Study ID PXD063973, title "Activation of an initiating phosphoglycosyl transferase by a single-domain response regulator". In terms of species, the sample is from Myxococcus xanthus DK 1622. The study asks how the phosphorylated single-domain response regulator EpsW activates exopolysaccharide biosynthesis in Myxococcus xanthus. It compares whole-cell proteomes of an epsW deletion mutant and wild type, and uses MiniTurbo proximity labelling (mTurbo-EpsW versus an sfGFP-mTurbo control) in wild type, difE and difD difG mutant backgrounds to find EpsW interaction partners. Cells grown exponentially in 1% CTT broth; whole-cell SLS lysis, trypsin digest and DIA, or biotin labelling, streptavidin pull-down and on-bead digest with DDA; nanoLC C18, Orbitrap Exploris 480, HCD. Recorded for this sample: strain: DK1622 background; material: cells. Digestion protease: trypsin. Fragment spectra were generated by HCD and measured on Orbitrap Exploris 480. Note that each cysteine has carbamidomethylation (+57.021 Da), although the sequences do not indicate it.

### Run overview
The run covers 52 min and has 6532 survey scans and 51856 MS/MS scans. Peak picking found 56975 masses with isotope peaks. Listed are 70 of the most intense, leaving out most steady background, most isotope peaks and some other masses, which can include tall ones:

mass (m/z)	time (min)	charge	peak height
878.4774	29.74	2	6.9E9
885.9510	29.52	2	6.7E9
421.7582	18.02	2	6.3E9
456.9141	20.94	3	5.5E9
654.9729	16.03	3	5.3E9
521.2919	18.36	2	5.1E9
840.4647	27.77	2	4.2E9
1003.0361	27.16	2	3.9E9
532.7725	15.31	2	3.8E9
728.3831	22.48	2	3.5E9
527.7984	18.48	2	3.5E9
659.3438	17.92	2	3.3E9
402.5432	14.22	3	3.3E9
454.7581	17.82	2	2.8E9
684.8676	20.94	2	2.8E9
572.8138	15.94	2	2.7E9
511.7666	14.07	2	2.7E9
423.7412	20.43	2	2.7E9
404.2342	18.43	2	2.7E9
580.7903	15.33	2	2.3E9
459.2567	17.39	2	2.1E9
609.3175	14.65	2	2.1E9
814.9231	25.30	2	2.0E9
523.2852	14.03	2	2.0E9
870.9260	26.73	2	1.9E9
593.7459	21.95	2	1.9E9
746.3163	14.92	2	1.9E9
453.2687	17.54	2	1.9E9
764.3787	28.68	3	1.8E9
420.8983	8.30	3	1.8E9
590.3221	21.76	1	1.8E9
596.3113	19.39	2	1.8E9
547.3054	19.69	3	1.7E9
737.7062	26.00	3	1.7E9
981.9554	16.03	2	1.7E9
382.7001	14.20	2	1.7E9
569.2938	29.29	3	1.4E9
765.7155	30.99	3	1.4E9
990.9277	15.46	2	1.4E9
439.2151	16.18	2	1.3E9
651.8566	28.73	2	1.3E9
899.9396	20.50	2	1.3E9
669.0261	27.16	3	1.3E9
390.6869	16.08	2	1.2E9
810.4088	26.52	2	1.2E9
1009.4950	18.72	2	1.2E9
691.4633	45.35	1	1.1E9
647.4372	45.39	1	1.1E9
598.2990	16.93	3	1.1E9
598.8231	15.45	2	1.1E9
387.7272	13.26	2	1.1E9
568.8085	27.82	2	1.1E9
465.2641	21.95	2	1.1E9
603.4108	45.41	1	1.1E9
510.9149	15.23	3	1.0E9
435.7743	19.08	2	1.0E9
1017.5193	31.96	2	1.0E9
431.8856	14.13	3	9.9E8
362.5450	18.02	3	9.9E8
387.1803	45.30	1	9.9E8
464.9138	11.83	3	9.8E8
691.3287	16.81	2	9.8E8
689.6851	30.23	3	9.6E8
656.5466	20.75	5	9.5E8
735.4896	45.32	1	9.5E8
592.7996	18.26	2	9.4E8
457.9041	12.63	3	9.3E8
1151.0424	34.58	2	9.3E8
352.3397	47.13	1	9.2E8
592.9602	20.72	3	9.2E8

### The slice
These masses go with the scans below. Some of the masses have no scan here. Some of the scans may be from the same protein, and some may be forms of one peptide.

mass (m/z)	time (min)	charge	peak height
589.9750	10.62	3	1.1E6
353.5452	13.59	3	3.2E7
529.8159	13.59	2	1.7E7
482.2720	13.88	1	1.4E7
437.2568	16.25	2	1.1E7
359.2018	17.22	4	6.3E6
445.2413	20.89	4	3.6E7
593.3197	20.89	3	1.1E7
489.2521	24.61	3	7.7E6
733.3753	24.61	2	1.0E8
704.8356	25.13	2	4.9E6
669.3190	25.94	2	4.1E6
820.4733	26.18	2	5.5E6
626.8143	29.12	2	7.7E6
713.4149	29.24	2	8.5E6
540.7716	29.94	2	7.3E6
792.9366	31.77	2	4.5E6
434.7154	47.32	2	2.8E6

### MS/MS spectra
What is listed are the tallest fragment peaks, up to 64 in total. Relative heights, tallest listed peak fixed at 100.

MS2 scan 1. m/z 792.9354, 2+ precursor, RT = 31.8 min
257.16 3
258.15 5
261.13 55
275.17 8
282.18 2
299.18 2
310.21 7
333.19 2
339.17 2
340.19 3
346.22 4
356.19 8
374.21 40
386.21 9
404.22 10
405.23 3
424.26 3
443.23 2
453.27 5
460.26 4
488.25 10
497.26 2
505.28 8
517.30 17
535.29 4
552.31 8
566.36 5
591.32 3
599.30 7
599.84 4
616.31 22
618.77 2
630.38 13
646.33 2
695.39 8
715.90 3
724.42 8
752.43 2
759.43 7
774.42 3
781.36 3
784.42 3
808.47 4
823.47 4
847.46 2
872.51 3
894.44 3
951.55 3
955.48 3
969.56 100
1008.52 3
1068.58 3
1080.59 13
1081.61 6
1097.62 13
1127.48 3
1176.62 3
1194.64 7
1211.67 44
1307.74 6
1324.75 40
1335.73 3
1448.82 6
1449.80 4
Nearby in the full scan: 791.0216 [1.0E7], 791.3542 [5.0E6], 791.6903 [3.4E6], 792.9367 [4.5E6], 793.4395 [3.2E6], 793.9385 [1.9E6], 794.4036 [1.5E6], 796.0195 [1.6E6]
Possible peptides: {"M[+15.9949]ILNQPLEILEQK": 0.99}
Source protein: Small ribosomal subunit protein uS9 (rpsI, Q1DAU4)
Fragment ions:
257.16: y2-H2O
258.15: y2-NH3
261.13: b2
275.17: y2
310.21: b3-CH4SO
340.19: internal PLE
346.22: a3
356.19: internal LNQ
374.21: b3
386.21: y3-H2O
404.22: y3
453.27: internal PLEI
460.26: a4
488.25: b4
517.30: y4
552.31: b5-CH4SO
566.36: internal PLEIL
616.31: b5
630.38: y5
759.43: y6
784.42: prec-NH3^2+
872.51: y7
951.55: y8-H2O
955.48: b8
969.56: y8
1068.58: b9
1080.59: y9-NH3
1097.62: y9
1194.64: y10-NH3
1211.67: y10
1307.74: y11-NH3
1324.75: y11

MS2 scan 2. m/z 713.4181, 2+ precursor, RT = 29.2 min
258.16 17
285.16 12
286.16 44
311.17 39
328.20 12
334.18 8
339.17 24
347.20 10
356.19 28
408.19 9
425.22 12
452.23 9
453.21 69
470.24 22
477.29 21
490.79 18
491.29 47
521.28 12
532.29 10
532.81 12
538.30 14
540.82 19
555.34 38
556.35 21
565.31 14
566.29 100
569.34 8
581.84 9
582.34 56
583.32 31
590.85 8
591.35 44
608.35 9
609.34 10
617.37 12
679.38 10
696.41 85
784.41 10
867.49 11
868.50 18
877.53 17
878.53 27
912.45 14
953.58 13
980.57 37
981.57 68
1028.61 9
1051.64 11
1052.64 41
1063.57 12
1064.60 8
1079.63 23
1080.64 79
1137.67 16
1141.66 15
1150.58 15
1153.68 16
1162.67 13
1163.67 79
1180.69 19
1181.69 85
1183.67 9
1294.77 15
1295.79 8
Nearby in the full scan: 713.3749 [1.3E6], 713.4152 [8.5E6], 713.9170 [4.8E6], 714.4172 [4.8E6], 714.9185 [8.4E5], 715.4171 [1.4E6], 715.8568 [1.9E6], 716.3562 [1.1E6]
Possible peptides: {"VWIRPGTGLVTIN": 0.90}
Source protein: Small ribosomal subunit protein uS9 (rpsI, Q1DAU4)
Fragment ions:
258.16: a2
286.16: b2
347.20: y3
490.79: b9^2+
555.34: b4
581.84: b11-H2O^2+
582.34: b11-NH3^2+
590.85: b11^2+
867.49: b8
980.57: b9
1051.64: a10
1079.63: b10
1162.67: b11-H2O
1163.67: b11-NH3
1180.69: b11

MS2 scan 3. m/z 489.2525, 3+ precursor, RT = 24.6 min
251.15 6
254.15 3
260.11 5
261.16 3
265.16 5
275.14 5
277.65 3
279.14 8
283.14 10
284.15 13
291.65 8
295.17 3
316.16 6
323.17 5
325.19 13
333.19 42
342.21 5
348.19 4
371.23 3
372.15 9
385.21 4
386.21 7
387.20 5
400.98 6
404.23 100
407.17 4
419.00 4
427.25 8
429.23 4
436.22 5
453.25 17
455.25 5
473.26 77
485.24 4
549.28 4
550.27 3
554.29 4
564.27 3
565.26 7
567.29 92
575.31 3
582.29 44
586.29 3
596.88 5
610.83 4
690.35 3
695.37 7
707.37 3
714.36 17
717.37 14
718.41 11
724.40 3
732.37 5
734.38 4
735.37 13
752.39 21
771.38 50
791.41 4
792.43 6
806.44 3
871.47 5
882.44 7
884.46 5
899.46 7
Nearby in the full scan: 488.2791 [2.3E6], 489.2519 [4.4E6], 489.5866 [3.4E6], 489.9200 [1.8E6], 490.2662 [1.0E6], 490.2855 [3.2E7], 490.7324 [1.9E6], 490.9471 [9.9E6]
Possible peptides: {"PINQELGFYATGR": 0.99}
Source protein: Small ribosomal subunit protein uS9 (rpsI, Q1DAU4)
Fragment ions:
275.14: y5-H2O^2+
284.15: y5^2+
316.16: y3-NH3
325.19: b3
333.19: y3
372.15: internal NQE
386.21: y4-H2O
387.20: y4-NH3
404.23: y4
436.22: b4-NH3
453.25: b4
485.24: internal INQE
549.28: y5-H2O
554.29: a5
564.27: b5-H2O
565.26: b5-NH3
567.29: y5
582.29: b5
695.37: b6
714.36: y6
724.40: a7
734.38: b7-H2O
735.37: b7-NH3
752.39: b7
771.38: y7
871.47: a8
882.44: b8-NH3
884.46: y8
899.46: b8

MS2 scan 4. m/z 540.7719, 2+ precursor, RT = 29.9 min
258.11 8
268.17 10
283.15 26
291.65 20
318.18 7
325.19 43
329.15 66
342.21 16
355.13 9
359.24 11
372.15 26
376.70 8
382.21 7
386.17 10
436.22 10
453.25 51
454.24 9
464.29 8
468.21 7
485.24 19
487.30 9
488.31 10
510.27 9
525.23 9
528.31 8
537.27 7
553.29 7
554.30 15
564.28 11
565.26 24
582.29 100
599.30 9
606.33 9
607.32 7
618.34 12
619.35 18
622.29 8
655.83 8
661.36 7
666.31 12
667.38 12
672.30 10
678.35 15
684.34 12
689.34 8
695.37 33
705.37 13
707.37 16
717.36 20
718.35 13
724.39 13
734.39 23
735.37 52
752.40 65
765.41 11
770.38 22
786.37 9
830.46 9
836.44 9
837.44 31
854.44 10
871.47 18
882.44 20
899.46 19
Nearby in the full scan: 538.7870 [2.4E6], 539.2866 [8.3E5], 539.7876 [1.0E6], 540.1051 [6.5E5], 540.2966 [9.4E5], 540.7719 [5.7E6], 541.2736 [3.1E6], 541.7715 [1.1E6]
Relative to scan 3, this peptide measures about 385.21 Da lighter. Recurring here: scan 3's b3, b4, b5, b6, b7 and b8. Shifted by that mass: scan 3's y6 to 329.15 (y2 here), y7 to 386.17 (y3 here).
Possible peptides: {"PINQELGFY": 0.99}
Source protein: Small ribosomal subunit protein uS9 (rpsI, Q1DAU4)
Fragment ions:
258.11: internal QE
318.18: internal LGF
325.19: b3
329.15: y2
372.15: internal NQE
386.17: y3
436.22: b4-NH3
453.25: b4
485.24: internal INQE
554.30: a5
564.28: b5-H2O
565.26: b5-NH3
582.29: b5
695.37: b6
734.39: b7-H2O
735.37: b7-NH3
752.40: b7
871.47: a8
882.44: b8-NH3
899.46: b8

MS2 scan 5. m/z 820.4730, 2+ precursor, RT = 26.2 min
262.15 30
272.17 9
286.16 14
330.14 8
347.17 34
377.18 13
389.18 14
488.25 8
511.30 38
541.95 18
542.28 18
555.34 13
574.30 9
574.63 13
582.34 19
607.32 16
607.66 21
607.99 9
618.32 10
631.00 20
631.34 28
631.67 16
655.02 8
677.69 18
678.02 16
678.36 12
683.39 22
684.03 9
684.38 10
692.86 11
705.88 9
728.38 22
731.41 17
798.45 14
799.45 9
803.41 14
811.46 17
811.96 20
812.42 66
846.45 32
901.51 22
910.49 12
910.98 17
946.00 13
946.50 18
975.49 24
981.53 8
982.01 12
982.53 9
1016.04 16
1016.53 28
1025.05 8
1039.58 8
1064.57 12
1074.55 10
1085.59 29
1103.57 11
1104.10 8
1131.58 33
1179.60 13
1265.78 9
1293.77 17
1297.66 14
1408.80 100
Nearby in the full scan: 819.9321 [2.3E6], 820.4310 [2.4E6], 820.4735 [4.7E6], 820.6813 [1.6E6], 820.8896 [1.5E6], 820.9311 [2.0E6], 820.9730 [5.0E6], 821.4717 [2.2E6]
Possible peptides: no peptide assigned

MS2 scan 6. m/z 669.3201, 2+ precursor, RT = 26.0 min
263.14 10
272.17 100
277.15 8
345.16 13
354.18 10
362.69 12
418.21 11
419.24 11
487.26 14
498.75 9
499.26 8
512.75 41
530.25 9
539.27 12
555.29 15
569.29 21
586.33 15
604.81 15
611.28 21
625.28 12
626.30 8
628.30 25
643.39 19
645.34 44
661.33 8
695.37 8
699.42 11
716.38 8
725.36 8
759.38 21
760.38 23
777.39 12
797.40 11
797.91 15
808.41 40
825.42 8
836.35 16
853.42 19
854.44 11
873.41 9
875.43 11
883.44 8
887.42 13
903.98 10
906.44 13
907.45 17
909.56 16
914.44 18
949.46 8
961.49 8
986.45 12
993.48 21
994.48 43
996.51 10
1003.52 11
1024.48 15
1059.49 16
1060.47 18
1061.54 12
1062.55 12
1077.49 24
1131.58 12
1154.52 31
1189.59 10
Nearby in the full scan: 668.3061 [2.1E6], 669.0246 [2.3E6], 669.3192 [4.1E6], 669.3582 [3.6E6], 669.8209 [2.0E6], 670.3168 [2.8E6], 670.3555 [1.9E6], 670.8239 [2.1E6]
Possible peptides: {"ALCSFNPEFRP": 0.99}
Source protein: Small ribosomal subunit protein uS9 (rpsI, Q1DAU4)
Fragment ions:
272.17: y2
345.16: b3
419.24: y3
625.28: y10-NH3^2+
628.30: y5-NH3
645.34: y5
759.38: y6
906.44: y7
993.48: y8

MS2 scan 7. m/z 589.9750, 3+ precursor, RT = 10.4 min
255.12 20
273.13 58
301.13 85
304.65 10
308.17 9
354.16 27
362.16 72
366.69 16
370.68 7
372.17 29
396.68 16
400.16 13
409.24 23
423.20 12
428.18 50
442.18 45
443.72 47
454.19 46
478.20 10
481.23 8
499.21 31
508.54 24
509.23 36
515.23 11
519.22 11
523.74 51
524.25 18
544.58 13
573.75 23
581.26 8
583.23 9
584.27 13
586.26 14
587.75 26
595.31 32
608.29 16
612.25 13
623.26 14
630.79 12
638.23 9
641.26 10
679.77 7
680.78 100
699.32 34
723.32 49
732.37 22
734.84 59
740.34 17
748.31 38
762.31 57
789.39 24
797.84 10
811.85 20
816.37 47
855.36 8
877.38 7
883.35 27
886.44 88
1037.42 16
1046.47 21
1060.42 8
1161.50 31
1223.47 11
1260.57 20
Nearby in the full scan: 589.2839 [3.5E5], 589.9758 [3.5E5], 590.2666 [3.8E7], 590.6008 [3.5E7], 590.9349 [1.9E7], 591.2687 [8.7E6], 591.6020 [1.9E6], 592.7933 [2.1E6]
Possible peptides: no confident match

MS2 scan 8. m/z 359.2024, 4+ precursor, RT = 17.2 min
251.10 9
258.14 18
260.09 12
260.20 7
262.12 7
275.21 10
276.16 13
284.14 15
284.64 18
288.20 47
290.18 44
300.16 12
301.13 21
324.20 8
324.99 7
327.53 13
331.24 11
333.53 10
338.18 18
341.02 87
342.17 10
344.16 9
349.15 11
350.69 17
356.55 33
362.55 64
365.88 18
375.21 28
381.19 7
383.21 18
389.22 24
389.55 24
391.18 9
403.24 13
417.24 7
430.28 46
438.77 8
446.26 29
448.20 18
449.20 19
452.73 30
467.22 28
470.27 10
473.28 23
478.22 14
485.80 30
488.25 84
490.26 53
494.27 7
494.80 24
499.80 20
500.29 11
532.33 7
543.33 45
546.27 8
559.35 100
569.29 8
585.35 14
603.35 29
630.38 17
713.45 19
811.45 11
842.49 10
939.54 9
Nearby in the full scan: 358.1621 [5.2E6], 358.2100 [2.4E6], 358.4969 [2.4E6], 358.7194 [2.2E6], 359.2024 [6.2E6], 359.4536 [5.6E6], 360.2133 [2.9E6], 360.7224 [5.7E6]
Possible peptides: {"SFNPEFRPALKK": 0.70, "something else": 0.30}
Source protein: Small ribosomal subunit protein uS9 (rpsI, Q1DAU4), if the peptide is right
Fragment ions:
275.21: y2
349.15: b3
362.55: y9^3+
430.28: y7^2+
485.80: y8-H2O^2+
494.80: y8^2+
543.33: y9^2+

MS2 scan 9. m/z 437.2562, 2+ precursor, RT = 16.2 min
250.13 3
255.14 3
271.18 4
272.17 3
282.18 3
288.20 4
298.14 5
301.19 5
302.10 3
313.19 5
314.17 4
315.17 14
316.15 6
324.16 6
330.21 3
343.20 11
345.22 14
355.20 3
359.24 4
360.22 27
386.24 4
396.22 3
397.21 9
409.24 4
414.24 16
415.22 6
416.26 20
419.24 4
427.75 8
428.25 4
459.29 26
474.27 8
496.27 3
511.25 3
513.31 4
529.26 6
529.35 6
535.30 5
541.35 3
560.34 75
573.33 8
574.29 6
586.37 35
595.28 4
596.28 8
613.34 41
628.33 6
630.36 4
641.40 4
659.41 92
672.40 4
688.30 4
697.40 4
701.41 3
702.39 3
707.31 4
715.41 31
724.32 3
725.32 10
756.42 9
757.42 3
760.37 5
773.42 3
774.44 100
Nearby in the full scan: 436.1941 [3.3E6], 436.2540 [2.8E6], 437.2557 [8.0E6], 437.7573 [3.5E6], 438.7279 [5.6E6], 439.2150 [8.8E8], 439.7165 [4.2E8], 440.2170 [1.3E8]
Possible peptides: {"VDVTVNVK": 0.99}
Source protein: Small ribosomal subunit protein uS9 (rpsI, Q1DAU4)
Fragment ions:
298.14: internal DVT-H2O
313.19: internal VNV
314.17: b3
315.17: internal TVN
316.15: internal DVT
330.21: y6^2+
343.20: y3-NH3
360.22: y3
397.21: b4-H2O
414.24: internal VTVN
415.22: b4
428.25: prec-H2O^2+
459.29: y4
496.27: b5-H2O
560.34: y5
628.33: b6
641.40: y6-H2O
659.41: y6
756.42: y7-H2O
757.42: y7-NH3
774.44: y7

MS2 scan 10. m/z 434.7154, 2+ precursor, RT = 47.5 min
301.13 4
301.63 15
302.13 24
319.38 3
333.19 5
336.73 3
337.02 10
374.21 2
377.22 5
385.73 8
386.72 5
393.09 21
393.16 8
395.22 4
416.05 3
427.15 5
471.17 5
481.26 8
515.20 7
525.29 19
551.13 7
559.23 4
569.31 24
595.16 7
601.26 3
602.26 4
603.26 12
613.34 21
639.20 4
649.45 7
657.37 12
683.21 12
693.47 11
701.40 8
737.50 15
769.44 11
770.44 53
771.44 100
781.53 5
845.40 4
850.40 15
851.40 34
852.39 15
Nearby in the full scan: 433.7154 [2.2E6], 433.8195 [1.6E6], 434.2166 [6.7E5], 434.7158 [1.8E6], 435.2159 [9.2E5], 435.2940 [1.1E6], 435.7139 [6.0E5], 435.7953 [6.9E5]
Possible peptides: not identified

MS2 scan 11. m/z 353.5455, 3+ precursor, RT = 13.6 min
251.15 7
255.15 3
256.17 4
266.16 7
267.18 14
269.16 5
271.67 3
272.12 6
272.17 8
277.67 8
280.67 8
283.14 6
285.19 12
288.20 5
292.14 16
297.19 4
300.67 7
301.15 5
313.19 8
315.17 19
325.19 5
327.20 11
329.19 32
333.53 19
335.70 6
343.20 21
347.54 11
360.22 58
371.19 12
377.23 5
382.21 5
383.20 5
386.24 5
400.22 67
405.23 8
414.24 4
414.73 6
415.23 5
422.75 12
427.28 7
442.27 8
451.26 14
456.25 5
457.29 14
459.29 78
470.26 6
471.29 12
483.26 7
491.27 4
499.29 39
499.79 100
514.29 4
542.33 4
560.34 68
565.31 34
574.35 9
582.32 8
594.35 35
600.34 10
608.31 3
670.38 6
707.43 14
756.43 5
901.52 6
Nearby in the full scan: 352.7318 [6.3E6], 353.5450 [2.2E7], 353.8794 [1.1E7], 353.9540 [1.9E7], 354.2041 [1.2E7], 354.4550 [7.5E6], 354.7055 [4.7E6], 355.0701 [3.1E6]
Compared with scan 9, this peptide measures about 185.12 Da heavier. Recurring here: scan 9's y3, y4 and y5. Shifted by that mass: that scan's b3 to 499.29 (b5 here), b4 to 600.34 (b6 here).
Possible peptides: {"GKVDVTVNVK": 0.99}
Source protein: Small ribosomal subunit protein uS9 (rpsI, Q1DAU4)
Fragment ions:
267.18: b3-H2O
271.67: y5-H2O^2+
280.67: y5^2+
285.19: b3
300.67: b6^2+
313.19: internal VNV
315.17: internal TVN
343.20: y3-NH3
347.54: prec-H2O^3+
360.22: y3
382.21: b4-H2O
400.22: b4
414.24: internal VTVN
442.27: y4-NH3
459.29: y4
471.29: a5
499.29: b5
542.33: y5-H2O
560.34: y5
582.32: b6-H2O
600.34: b6
756.43: y7-H2O
Probably mixed in: IGIMPGHIHKPGR [z=4] - y3 329.19, y4 457.29, y5 594.35, y6 707.43, y8 901.52

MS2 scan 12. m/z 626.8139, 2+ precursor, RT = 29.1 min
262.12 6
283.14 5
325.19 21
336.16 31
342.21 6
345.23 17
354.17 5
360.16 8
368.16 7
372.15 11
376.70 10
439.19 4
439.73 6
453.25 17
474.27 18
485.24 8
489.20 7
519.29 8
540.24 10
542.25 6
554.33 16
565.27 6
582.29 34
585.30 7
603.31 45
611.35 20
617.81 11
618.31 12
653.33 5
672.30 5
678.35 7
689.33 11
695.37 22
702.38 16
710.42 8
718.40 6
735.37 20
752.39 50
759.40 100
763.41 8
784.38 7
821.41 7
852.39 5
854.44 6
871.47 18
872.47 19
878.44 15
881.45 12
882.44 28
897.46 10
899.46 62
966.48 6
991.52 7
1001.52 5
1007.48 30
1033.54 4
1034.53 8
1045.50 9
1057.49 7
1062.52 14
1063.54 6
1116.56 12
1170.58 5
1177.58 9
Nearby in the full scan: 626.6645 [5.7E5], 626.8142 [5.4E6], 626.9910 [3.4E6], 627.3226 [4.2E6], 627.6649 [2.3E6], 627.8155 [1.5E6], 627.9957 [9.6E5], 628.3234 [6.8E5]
Against scan 4, this peptide measures about 172.08 Da heavier. The peaks in common include scan 4's b3, b4, b5, b6, b7 and b8.
Possible peptides: {"PINQELGFYAT": 0.99}
Source protein: Small ribosomal subunit protein uS9 (rpsI, Q1DAU4)
Fragment ions:
325.19: b3
336.16: y3-H2O
354.17: y3
368.16: internal GFY
372.15: internal NQE
439.19: internal GFYA
453.25: b4
485.24: internal INQE
540.24: y5-H2O
582.29: b5
617.81: prec-H2O^2+
618.31: prec-H2O^2+ isotope
653.33: y6-H2O
678.35: b6-NH3
695.37: b6
735.37: b7-NH3
752.39: b7
871.47: a8
872.47: a8 isotope
881.45: b8-H2O
882.44: b8-NH3
899.46: b8
1034.53: a9
1045.50: b9-NH3
1062.52: b9

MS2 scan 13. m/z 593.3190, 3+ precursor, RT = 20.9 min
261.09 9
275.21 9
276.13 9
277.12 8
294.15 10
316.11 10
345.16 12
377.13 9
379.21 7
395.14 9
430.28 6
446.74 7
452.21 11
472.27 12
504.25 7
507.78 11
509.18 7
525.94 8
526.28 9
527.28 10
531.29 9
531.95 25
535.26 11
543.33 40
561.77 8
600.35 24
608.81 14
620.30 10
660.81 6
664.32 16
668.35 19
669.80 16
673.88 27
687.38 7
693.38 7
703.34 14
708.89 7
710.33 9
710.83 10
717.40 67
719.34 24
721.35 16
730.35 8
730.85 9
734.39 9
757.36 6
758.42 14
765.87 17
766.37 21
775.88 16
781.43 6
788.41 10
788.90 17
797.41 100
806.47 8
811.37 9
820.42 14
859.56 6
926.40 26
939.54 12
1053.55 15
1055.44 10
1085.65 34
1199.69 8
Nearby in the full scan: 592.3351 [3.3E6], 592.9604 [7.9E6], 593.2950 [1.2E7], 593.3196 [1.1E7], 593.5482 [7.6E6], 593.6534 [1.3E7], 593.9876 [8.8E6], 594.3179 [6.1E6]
Against scan 6, this peptide measures about 440.31 Da heavier. Recurring here: scan 6's b3. Shifted by that mass: that scan's y5 to 1085.65 (y9 here), y6 to 1199.69 (y10 here).
Possible peptides: {"ALCSFNPEFRPALKK": 0.99}
Source protein: Small ribosomal subunit protein uS9 (rpsI, Q1DAU4)
Fragment ions:
275.21: y2
345.16: b3
377.13: internal CSF-H2O
395.14: internal CSF
430.28: y7^2+
472.27: internal FRPA
509.18: internal CSFN
531.95: y13^3+
543.33: y9^2+
600.35: y10^2+
673.88: y11^2+
708.89: y12-NH3^2+
717.40: y12^2+
788.41: y13-H2O^2+
788.90: y13-NH3^2+
797.41: y13^2+
1085.65: y9
1199.69: y10

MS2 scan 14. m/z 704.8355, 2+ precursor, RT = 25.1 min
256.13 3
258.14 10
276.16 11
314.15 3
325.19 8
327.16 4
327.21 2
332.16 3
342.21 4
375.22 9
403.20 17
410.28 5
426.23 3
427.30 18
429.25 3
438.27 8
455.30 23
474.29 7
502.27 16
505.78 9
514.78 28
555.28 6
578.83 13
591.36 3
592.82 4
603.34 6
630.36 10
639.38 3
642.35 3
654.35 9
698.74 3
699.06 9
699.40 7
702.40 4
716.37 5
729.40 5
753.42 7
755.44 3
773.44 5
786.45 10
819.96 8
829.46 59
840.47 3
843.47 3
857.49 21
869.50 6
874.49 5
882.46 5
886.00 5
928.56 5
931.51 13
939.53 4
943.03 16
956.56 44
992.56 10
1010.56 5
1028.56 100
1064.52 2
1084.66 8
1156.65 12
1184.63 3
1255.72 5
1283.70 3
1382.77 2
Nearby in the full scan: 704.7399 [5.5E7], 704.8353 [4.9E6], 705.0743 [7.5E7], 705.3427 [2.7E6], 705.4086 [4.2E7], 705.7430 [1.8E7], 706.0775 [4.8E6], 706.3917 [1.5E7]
Possible peptides: {"ALCSFNPEFRPA": 0.35, "something else": 0.65}
Source protein: Small ribosomal subunit protein uS9 (rpsI, Q1DAU4), if the peptide is right
Fragment ions:
716.37: y6
1064.52: y9

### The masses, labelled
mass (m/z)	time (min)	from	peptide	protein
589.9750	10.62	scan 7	unknown	-
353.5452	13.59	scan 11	GKVDVTVNVK	rpsI
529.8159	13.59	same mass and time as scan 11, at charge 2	GKVDVTVNVK	rpsI
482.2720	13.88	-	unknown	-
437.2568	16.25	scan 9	VDVTVNVK	rpsI
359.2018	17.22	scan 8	SFNPEFRPALKK (uncertain)	rpsI, if the peptide is right
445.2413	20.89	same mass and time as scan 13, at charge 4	ALCSFNPEFRPALKK	rpsI
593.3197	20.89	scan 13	ALCSFNPEFRPALKK	rpsI
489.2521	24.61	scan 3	PINQELGFYATGR	rpsI
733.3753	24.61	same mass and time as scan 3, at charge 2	PINQELGFYATGR	rpsI
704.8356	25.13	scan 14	ALCSFNPEFRPA (only a guess)	rpsI, if the peptide is right
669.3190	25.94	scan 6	ALCSFNPEFRP	rpsI
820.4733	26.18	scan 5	unknown	-
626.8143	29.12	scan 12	PINQELGFYAT	rpsI
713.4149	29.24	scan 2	VWIRPGTGLVTIN	rpsI
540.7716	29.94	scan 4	PINQELGFY	rpsI
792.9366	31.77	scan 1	M[+15.9949]ILNQPLEILEQK	rpsI
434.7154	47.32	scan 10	unknown	-

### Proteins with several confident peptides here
- Scans 1, 2, 3, 4, 6, 9, 11, 12 and 13: 9 peptides of Small ribosomal subunit protein uS9 (rpsI, Q1DAU4). These scans cover residues 2-14, 22-34, 49-71 and 89-103 of its 133 residues. Scans 8 and 14 may belong here too.